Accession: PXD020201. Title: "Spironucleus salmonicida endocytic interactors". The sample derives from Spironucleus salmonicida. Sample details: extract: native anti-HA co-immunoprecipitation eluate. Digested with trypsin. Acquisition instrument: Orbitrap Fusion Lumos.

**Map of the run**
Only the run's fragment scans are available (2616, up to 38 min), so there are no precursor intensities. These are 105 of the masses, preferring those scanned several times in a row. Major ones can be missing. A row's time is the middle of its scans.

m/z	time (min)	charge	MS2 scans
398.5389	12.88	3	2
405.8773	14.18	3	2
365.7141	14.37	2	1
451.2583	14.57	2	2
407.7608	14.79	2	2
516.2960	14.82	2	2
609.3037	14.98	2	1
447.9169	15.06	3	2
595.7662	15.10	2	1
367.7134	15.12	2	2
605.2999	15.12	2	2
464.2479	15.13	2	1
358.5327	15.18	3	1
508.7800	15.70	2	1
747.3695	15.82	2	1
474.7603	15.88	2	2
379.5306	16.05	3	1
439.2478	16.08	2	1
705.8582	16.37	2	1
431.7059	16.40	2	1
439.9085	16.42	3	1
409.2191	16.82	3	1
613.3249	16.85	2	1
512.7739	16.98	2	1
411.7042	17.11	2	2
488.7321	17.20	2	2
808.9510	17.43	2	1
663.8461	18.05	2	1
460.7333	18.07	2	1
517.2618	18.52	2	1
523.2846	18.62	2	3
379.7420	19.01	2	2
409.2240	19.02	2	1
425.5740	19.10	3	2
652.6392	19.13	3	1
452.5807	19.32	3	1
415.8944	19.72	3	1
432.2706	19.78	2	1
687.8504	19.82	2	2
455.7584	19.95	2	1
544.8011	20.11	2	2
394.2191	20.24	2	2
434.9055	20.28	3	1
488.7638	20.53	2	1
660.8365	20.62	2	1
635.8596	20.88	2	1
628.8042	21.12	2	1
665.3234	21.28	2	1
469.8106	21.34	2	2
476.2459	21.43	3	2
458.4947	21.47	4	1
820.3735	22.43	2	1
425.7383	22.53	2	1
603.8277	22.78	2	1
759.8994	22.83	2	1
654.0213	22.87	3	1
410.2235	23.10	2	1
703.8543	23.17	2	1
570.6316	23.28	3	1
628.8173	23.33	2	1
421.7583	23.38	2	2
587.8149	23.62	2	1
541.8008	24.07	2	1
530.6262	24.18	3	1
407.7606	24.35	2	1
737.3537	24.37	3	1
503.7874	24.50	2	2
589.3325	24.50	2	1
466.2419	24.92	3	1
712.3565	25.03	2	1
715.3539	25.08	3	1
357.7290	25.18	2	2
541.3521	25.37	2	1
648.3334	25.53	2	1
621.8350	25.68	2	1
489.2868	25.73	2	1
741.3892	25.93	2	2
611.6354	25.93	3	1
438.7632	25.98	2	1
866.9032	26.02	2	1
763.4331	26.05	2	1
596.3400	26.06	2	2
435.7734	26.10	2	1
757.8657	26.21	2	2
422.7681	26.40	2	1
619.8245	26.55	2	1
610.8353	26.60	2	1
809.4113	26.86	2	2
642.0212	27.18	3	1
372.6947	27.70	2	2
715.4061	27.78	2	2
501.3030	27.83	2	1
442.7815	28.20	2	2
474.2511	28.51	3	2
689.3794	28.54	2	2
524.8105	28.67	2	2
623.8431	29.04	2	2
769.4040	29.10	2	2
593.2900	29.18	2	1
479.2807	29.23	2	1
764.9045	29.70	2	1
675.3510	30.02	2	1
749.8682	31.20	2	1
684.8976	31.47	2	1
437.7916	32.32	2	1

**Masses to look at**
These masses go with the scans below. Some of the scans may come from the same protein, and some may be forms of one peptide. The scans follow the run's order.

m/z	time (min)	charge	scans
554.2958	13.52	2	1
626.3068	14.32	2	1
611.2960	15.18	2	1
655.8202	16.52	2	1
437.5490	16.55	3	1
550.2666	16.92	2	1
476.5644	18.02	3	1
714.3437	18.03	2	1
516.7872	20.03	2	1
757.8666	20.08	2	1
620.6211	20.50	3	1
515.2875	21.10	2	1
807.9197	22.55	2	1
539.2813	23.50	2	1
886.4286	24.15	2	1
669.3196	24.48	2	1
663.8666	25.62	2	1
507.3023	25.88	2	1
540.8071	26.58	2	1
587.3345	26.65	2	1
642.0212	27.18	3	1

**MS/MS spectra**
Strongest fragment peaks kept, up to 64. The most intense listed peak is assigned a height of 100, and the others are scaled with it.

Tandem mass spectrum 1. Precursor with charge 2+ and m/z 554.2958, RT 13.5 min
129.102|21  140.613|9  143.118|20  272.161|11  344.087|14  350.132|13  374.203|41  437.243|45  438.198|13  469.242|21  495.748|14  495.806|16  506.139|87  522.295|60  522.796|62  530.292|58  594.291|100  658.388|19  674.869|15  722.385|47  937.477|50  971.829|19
Fragment matches:
- y1-H2O, 129.102
- a2, 143.118
- b3, 272.161
- y4-CH4SO, 374.203
- y9-CH4SO(2+), 437.243
- y4, 438.198
- y9(2+), 469.242
- p-CH4SO(2+), 522.295
- p-CH4SO(2+) isotope, 522.796
- y6-CH4SO, 530.292
- y6, 594.291
- y7-CH4SO, 658.388
- y7, 722.385
- y9, 937.477
Matches: {"GLTNKGVGSM[Oxidation]K": 0.99}
Source protein: Ribosomal protein L15 (SS50377_12440, V6M2H6)

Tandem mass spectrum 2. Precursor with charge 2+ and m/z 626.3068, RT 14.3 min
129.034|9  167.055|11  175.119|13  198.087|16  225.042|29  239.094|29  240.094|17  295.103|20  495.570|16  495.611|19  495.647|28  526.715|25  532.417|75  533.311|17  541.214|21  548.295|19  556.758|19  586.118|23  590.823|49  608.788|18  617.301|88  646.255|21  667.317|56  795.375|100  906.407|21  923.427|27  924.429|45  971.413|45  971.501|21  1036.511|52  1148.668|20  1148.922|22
Fragment matches:
- y1, 175.119
- b2-H2O, 198.087
- p-H2O(2+), 617.301
- y5, 667.317
- y6, 795.375
- y7-NH3, 906.407
- y7, 923.427
- y8, 1036.511
Matches: {"QSIQQSQYNR": 0.98}
Source protein: Transmembrane domain-containing protein (SS50377_18802, V6LDH5)

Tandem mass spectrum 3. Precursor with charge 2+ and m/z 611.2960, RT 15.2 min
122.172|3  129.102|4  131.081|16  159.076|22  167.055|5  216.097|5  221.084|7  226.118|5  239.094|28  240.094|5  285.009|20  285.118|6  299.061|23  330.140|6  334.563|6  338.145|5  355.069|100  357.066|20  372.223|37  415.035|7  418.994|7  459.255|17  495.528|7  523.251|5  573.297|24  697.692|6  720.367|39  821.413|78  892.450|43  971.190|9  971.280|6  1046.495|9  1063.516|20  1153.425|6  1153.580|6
Fragment matches:
- y1-H2O, 129.102
- a2, 131.081
- b2, 159.076
- b3, 216.097
- int. PQ, 226.118
- b4, 330.140
- y3, 372.223
- y4, 459.255
- y10-H2O(2+), 523.251
- y5, 573.297
- y6, 720.367
- y7, 821.413
- y8, 892.450
- y10-NH3, 1046.495
- y10, 1063.516
Matches: {"SAGNATFNSPQK": 0.99}
Source protein: Transmembrane domain-containing protein (SS50377_18802, V6LDH5)

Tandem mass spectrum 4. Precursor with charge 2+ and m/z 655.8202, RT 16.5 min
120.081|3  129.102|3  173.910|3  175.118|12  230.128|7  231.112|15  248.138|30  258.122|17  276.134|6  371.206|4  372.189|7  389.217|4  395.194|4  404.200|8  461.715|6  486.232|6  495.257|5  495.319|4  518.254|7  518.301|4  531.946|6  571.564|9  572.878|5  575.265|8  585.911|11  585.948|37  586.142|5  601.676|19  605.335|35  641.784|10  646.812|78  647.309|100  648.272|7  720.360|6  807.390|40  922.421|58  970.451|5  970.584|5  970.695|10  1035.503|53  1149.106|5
Fragment matches:
- imm F, 120.081
- y1, 175.118
- a2, 248.138
- b2-H2O, 258.122
- b2, 276.134
- b3-H2O, 371.206
- b3-NH3, 372.189
- b3, 389.217
- y7-H2O(2+), 395.194
- y7(2+), 404.200
- y8(2+), 461.715
- b4-H2O, 486.232
- y9(2+), 518.254
- y4, 518.301
- y5, 605.335
- p-H2O(2+), 646.812
- p-NH3(2+), 647.309
- y6, 720.360
- y7, 807.390
- y8, 922.421
- y9, 1035.503
Matches: {"QFLDSDSSQKR": 0.99}
Source protein: Uncharacterized protein (SS50377_16512, V6LGX7)

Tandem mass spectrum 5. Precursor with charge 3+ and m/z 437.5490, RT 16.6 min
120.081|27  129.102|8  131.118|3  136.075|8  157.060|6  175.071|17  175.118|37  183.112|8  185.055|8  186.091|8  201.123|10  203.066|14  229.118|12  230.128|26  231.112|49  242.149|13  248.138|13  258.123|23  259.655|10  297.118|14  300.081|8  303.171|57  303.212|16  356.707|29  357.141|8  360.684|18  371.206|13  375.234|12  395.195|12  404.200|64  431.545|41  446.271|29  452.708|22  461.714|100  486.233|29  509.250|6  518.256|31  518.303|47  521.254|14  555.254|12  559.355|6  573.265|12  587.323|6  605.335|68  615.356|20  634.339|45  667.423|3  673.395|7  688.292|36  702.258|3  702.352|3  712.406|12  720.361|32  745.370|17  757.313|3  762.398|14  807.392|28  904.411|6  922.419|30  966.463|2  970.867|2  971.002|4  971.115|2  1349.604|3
Same neutral mass as scan 4, at another charge and at about the same time. Recurring here: scan 4's y4, y5, y6, y7, y7(2+), y8, y8(2+) and y9(2+).
Fragment matches:
- imm F, 120.081
- int. SS-H2O, 157.060
- int. SS, 175.071
- y1, 175.118
- int. DS-H2O, 185.055
- int. LD-CO, 201.123
- int. DS, 203.066
- int. LD, 229.118
- a2, 248.138
- b2-H2O, 258.123
- y4(2+), 259.655
- y5(2+), 303.171
- y2, 303.212
- y6(2+), 360.684
- b3-H2O, 371.206
- y7-H2O(2+), 395.195
- y7(2+), 404.200
- p-H2O(3+), 431.545
- y8-H2O(2+), 452.708
- y8(2+), 461.714
- b4-H2O, 486.233
- y9-H2O(2+), 509.250
- y9(2+), 518.256
- y4, 518.303
- b5-H2O, 573.265
- y5-H2O, 587.323
- y5, 605.335
- b6-H2O, 688.292
- y6-H2O, 702.352
- y6, 720.361
- y7, 807.392
- y8-H2O, 904.411
- y8, 922.419
Matches: {"QFLDSDSSQKR": 0.99}
Source protein: Uncharacterized protein (SS50377_16512, V6LGX7)

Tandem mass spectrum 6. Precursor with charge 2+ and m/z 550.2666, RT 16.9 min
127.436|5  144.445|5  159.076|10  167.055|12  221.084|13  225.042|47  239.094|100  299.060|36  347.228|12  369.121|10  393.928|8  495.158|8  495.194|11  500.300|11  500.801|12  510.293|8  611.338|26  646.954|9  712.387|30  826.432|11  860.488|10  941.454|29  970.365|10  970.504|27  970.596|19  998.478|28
Fragment matches:
- b2, 159.076
- y3, 347.228
- y4, 510.293
- y5, 611.338
- y6, 712.387
- y7, 826.432
- y8, 941.454
- y9, 998.478
Matches: {"TGDNTTYSIK": 0.99}
Source protein: Transmembrane domain-containing protein (SS50377_18802, V6LDH5)

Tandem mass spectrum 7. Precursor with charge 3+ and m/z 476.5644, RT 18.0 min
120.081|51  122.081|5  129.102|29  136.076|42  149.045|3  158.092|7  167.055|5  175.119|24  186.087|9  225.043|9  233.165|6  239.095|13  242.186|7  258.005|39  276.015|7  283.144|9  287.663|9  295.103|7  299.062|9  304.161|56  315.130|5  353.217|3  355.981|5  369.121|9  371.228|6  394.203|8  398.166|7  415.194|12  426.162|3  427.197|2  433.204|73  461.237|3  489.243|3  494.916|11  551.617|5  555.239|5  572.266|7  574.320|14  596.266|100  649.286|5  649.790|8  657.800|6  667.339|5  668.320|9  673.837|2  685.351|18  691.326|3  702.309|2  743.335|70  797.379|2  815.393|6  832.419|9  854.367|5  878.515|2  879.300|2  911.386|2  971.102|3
Fragment matches:
- imm F, 120.081
- imm Y, 136.076
- y1-NH3, 158.092
- y1, 175.119
- int. GQ, 186.087
- b2, 242.186
- y2, 304.161
- int. EGQ, 315.130
- b3-H2O, 353.217
- b3, 371.228
- y3-H2O, 415.194
- y6-H2O(2+), 427.197
- y3, 433.204
- b8-H2O(2+), 489.243
- y4, 596.266
- y10-NH3(2+), 649.286
- y10(2+), 657.800
- b6-H2O, 667.339
- b6-NH3, 668.320
- b6, 685.351
- y5, 743.335
- b7-NH3, 815.393
- b7, 832.419
- y6-NH3, 854.367
- y7-NH3, 911.386
Matches: {"LKEEGQFYEER": 0.99}
Source protein: Uncharacterized protein (SS50377_16512, V6LGX7)

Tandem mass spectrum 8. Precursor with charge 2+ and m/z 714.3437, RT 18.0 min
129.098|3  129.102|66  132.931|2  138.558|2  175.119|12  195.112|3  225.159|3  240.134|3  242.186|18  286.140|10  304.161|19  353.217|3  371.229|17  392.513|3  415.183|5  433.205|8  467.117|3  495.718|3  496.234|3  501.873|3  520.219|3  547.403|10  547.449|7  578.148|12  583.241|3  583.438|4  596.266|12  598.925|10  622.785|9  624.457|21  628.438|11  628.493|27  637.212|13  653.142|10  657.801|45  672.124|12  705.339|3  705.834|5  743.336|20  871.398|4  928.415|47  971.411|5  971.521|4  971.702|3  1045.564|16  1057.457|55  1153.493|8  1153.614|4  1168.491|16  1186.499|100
Same neutral mass as scan 7, at another charge and at about the same time. Recurring here: scan 7's b2, b3, y1, y2, y3, y4, y5 and y10(2+).
Fragment matches:
- y1, 175.119
- b2-NH3, 225.159
- b2, 242.186
- y2, 304.161
- b3-H2O, 353.217
- b3, 371.229
- y3, 433.205
- y4, 596.266
- y10(2+), 657.801
- p-H2O(2+), 705.339
- p-NH3(2+), 705.834
- y5, 743.336
- y6, 871.398
- y7, 928.415
- y8, 1057.457
- y9-H2O, 1168.491
- y9, 1186.499
Matches: {"LKEEGQFYEER": 0.99}
Source protein: Uncharacterized protein (SS50377_16512, V6LGX7)

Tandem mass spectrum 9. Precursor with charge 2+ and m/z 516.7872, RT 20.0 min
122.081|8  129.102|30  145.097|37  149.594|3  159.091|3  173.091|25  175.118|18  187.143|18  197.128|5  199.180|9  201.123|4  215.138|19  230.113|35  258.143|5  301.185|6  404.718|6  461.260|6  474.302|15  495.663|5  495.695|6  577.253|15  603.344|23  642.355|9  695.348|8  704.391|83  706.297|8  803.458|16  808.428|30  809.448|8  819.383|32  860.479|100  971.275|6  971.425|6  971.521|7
Fragment matches:
- a2, 145.097
- b2, 173.091
- y1, 175.118
- int. VT, 201.123
- b3, 230.113
- int. GVT, 258.143
- y4, 474.302
- y5, 603.344
- y6, 704.391
- y7, 803.458
- y8, 860.479
Matches: {"TAGVTESIVR": 0.99}
Source protein: FeFe-hydrogenase 6 (SS50377_10025, K7R8M7)

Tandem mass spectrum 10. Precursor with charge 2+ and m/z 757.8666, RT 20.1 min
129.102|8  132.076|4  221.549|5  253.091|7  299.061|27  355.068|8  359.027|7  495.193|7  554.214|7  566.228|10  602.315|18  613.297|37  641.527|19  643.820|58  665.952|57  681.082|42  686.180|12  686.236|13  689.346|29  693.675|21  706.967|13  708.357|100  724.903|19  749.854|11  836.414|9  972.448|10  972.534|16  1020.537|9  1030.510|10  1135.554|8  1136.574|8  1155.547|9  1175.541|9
Fragment matches:
- y1-H2O, 129.102
- b4, 495.193
- b5, 566.228
- y5, 602.315
- y6, 689.346
- y7, 836.414
- y9, 1020.537
- y10, 1135.554
Matches: {"NQHDALFSPEQTK": 0.90}
Source protein: Transmembrane domain-containing protein (SS50377_18802, V6LDH5)

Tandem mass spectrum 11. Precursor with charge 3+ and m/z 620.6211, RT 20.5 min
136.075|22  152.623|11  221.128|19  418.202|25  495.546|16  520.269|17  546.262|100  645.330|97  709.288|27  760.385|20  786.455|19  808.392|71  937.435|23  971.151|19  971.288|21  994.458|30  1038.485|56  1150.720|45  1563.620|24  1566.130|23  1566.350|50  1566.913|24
Fragment matches:
- imm Y, 136.075
- y3, 418.202
- y4, 546.262
- y5, 645.330
- b6, 709.288
- y6, 808.392
- y7, 937.435
- y8, 1038.485
Matches: {"QAEHNEITEYVQQDR": 0.99}
Source protein: Uncharacterized protein (SS50377_16512, V6LGX7)

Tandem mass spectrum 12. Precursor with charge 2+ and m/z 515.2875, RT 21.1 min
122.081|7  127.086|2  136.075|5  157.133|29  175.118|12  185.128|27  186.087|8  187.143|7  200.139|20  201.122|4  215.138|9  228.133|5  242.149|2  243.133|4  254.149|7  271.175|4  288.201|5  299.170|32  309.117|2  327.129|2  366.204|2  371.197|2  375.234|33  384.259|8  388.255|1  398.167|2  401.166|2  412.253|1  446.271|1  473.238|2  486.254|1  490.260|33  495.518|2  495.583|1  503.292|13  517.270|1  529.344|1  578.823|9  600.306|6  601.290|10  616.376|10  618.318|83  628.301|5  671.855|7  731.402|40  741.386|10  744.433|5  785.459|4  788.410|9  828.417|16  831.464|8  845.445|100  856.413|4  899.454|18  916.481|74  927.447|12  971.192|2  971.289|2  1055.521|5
Fragment matches:
- a2, 157.133
- y1, 175.118
- b2, 185.128
- int. AN, 186.087
- int. NI-CO, 200.139
- int. SI, 201.122
- int. NI, 228.133
- int. IQ, 242.149
- a3, 271.175
- y2, 288.201
- b3, 299.170
- y6(2+), 366.204
- y3, 375.234
- a4, 384.259
- b4, 412.253
- y4-NH3, 473.238
- y4, 490.260
- y5-H2O, 600.306
- y5-NH3, 601.290
- y5, 618.318
- y6, 731.402
- y7-NH3, 828.417
- y7, 845.445
- y8-NH3, 899.454
- y8, 916.481
Matches: {"IANIQDSIR": 0.99}
Source protein: Uncharacterized protein (SS50377_16512, V6LGX7)
Probable co-eluting peptide: EASGALGGLTR, 2+, precursor 516.28. Ions: y4 446.271, y5 503.292, y6 616.376, y8 744.433, y9 831.464

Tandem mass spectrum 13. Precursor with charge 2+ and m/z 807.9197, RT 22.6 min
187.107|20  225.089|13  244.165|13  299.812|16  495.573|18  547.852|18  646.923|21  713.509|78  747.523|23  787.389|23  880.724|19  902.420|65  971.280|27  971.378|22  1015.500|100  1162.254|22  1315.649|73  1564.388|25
Fragment matches:
- b2, 187.107
- y2, 244.165
- y7, 787.389
- y8, 902.420
- y9, 1015.500
- y13, 1315.649
Matches: {"SVIGGSVIDQQDTAPK": 0.90}
Source protein: Ankyrin repeat-containing protein (SS50377_14305, V6LNC3)

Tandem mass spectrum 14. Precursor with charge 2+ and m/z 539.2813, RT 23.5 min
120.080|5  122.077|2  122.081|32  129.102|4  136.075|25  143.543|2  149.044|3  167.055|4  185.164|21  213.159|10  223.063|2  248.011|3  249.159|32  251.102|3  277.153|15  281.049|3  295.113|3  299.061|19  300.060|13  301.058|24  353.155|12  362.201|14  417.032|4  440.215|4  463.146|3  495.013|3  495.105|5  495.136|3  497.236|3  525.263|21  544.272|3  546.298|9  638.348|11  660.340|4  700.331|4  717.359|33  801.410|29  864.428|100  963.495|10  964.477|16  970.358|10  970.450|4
Fragment matches:
- y1-H2O, 129.102
- imm Y, 136.075
- a2, 249.159
- b2, 277.153
- y3, 362.201
- b3, 440.215
- y4, 525.263
- y5, 638.348
- y6, 801.410
- y7, 964.477
Matches: {"IYYLYSQK": 0.90}
Source protein: Transmembrane domain-containing protein (SS50377_18802, V6LDH5)

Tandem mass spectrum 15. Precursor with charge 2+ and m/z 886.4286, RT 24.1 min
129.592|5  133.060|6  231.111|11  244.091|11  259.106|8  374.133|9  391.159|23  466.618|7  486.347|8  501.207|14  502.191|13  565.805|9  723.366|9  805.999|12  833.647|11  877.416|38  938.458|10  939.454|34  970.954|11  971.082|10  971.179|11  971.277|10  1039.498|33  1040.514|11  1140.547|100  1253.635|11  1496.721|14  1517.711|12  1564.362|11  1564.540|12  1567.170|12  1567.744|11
Fragment matches:
- int. DQ, 244.091
- b2-NH3, 259.106
- b3-NH3, 374.133
- b3, 391.159
- b4-H2O, 501.207
- b4-NH3, 502.191
- y6, 723.366
- p-H2O(2+), 877.416
- y8, 938.458
- y9, 1039.498
- y10, 1140.547
- y11, 1253.635
- y13, 1496.721
Matches: {"QFDQITTSQAEQFTK": 0.99}
Source protein: Pyruvate-flavodoxin oxidoreductase 2 (SS50377_18347, K7R5F6)

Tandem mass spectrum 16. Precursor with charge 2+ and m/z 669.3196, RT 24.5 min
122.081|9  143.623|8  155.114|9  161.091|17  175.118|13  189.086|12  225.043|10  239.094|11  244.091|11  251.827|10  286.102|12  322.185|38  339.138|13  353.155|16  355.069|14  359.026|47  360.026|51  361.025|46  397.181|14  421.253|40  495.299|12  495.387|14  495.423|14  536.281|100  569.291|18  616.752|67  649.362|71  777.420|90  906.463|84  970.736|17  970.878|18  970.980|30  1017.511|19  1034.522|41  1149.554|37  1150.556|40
Fragment matches:
- a2, 161.091
- y1, 175.118
- b2, 189.086
- int. DQ, 244.091
- b3-H2O, 286.102
- y2, 322.185
- y3, 421.253
- y4, 536.281
- y5, 649.362
- y6, 777.420
- y7, 906.463
- y8, 1034.522
- y9, 1149.554
- y9 isotope, 1150.556
Matches: {"STDQEQIDVFR": 0.99}
Source protein: Uncharacterized protein (SS50377_18511, V6LNB0)

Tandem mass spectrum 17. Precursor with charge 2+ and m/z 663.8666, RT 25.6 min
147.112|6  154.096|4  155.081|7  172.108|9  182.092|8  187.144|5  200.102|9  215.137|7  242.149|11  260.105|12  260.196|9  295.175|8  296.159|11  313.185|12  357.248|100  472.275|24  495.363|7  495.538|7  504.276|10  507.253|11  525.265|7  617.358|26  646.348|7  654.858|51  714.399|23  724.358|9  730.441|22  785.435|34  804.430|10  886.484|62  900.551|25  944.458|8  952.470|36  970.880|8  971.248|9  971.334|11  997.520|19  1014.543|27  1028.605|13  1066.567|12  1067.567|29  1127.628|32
Fragment matches:
- y1, 147.112
- a2, 172.108
- b2-H2O, 182.092
- b2, 200.102
- int. LQ, 242.149
- y2, 260.196
- b3-H2O, 295.175
- b3-NH3, 296.159
- b3, 313.185
- y3, 357.248
- y4, 472.275
- b5-NH3, 525.265
- p-H2O(2+), 654.858
- y6, 714.399
- b7-H2O, 724.358
- y7, 785.435
- y8, 886.484
- b9-H2O, 952.470
- y9-NH3, 997.520
- y9, 1014.543
- y10, 1127.628
Matches: {"QALQTAEIDPLK": 0.99}
Source protein: Uncharacterized protein (SS50377_16512, V6LGX7)
Probable co-eluting peptide: NGQQGLILVETR, 2+, precursor 664.37. Ions: y4 504.276, y5 617.358, y6 730.441, y8 900.551, y9 1028.605

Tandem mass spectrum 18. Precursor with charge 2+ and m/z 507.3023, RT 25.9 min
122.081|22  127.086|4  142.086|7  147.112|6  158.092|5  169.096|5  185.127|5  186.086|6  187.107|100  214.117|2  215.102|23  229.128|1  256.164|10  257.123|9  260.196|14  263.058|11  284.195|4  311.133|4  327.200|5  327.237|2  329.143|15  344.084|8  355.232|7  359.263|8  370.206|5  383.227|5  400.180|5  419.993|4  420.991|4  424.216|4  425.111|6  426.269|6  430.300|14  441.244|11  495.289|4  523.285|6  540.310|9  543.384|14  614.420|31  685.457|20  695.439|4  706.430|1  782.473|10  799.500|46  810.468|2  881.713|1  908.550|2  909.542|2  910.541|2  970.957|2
Fragment matches:
- y1, 147.112
- int. NA-CO, 158.092
- int. AI, 185.127
- int. NA, 186.086
- a2, 187.107
- int. VN, 214.117
- b2, 215.102
- int. AAI, 256.164
- int. NAA, 257.123
- y2, 260.196
- int. IAV, 284.195
- b3-H2O, 311.133
- int. AAIA, 327.200
- b3, 329.143
- int. AIAV, 355.232
- y3, 359.263
- int. NAAI, 370.206
- b4, 400.180
- y4, 430.300
- y5, 543.384
- y6, 614.420
- y7, 685.457
- y8-NH3, 782.473
- y8, 799.500
Matches: {"DVNAAIAVIK": 0.99}
Source protein: Tubulin alpha chain (SS50377_14721, V6LKH9)

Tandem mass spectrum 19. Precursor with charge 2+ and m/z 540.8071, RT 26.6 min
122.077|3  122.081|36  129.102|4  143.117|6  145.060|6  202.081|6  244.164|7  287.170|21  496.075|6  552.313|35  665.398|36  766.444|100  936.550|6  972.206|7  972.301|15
Fragment matches:
- b2, 145.060
- b3, 202.081
- y4, 552.313
- y5, 665.398
- y6, 766.444
- y8, 936.550
Matches: {"SGGITITYLR": 0.99}
Source protein: Pyruvate-flavodoxin oxidoreductase 2 (SS50377_18347, K7R5F6)

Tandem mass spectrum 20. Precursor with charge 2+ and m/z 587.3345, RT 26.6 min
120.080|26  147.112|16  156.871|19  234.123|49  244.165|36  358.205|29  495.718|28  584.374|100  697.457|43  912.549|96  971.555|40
Fragment matches:
- imm F, 120.080
- y1, 147.112
- a2, 234.123
- y2, 244.165
- y3, 358.205
- y5, 584.374
- y6, 697.457
- y8, 912.549
Matches: {"NFNTIIINPK": 0.99}
Source protein: Uncharacterized protein (SS50377_18463, V6LEP2)

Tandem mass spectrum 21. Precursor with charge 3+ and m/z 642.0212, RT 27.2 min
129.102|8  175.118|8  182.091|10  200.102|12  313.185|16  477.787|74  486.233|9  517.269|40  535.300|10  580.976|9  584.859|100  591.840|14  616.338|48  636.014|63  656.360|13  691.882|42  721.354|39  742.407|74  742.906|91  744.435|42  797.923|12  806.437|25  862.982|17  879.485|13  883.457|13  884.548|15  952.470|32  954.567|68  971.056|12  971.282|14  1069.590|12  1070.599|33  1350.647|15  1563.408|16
Relative to scan 17, the neutral mass is about 597.32 Da heavier. Recurring here: scan 17's b2 and b3. Moved by the same mass: scan 17's y1 to 744.435 (y7 here), y3 to 954.567 (y9 here), y4 to 1069.590 (y10 here).
Fragment matches:
- y1, 175.118
- b2-H2O, 182.091
- b2, 200.102
- b3, 313.185
- y9(2+), 477.787
- y5, 517.269
- y10(2+), 535.300
- y11(2+), 591.840
- y6, 616.338
- p-H2O(3+), 636.014
- y12(2+), 656.360
- y13(2+), 691.882
- y14(2+), 742.407
- y14(2+) isotope, 742.906
- y7, 744.435
- y15-NH3(2+), 797.923
- y15(2+), 806.437
- y16(2+), 862.982
- b9-H2O, 952.470
- y9, 954.567
- y10, 1069.590
Matches: {"QALQTAEIDPLKVAAAER": 0.99}
Source protein: Uncharacterized protein (SS50377_16512, V6LGX7)

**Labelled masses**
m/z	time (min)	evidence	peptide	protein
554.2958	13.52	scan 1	GLTNKGVGSM[Oxidation]K	Ribosomal protein L15 (V6M2H6)
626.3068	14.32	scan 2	QSIQQSQYNR	Transmembrane domain-containing protein (V6LDH5)
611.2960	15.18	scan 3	SAGNATFNSPQK	Transmembrane domain-containing protein (V6LDH5)
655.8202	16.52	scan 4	QFLDSDSSQKR	Uncharacterized protein (V6LGX7)
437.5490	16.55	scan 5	QFLDSDSSQKR	Uncharacterized protein (V6LGX7)
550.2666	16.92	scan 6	TGDNTTYSIK	Transmembrane domain-containing protein (V6LDH5)
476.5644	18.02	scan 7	LKEEGQFYEER	Uncharacterized protein (V6LGX7)
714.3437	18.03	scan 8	LKEEGQFYEER	Uncharacterized protein (V6LGX7)
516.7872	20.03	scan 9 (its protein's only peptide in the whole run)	TAGVTESIVR	FeFe-hydrogenase 6 (K7R8M7) (rests on one peptide)
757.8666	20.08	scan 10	NQHDALFSPEQTK	Transmembrane domain-containing protein (V6LDH5)
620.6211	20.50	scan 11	QAEHNEITEYVQQDR	Uncharacterized protein (V6LGX7)
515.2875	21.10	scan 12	IANIQDSIR	Uncharacterized protein (V6LGX7)
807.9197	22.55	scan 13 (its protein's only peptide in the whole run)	SVIGGSVIDQQDTAPK	Ankyrin repeat-containing protein (V6LNC3) (rests on one peptide)
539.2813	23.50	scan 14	IYYLYSQK	Transmembrane domain-containing protein (V6LDH5)
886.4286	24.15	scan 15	QFDQITTSQAEQFTK	Pyruvate-flavodoxin oxidoreductase 2 (K7R5F6)
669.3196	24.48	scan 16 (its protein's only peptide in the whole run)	STDQEQIDVFR	Uncharacterized protein (V6LNB0) (rests on one peptide)
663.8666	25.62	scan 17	QALQTAEIDPLK	Uncharacterized protein (V6LGX7)
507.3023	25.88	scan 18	DVNAAIAVIK	Tubulin alpha chain (V6LKH9)
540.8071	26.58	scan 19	SGGITITYLR	Pyruvate-flavodoxin oxidoreductase 2 (K7R5F6)
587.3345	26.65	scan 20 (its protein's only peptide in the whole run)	NFNTIIINPK	Uncharacterized protein (V6LEP2) (rests on one peptide)
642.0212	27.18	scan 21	QALQTAEIDPLKVAAAER	Uncharacterized protein (V6LGX7)

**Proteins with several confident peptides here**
- Scans 2, 3, 6, 10 and 14: 5 peptides of Transmembrane domain-containing protein (SS50377_18802, V6LDH5). These scans cover residues 57-68, 173-182, 300-312, 537-544 and 636-645 of its 727 residues.
- Scans 4, 5, 7, 8, 11, 12, 17 and 21: 6 peptides of Uncharacterized protein (SS50377_16512, V6LGX7). These scans cover residues 61-78, 117-127, 174-184, 217-231 and 386-394 of its 623 residues.
- Scans 15 and 19: 2 peptides of Pyruvate-flavodoxin oxidoreductase 2 (SS50377_18347, K7R5F6). These scans cover residues 459-468 and 657-671 of its 1164 residues.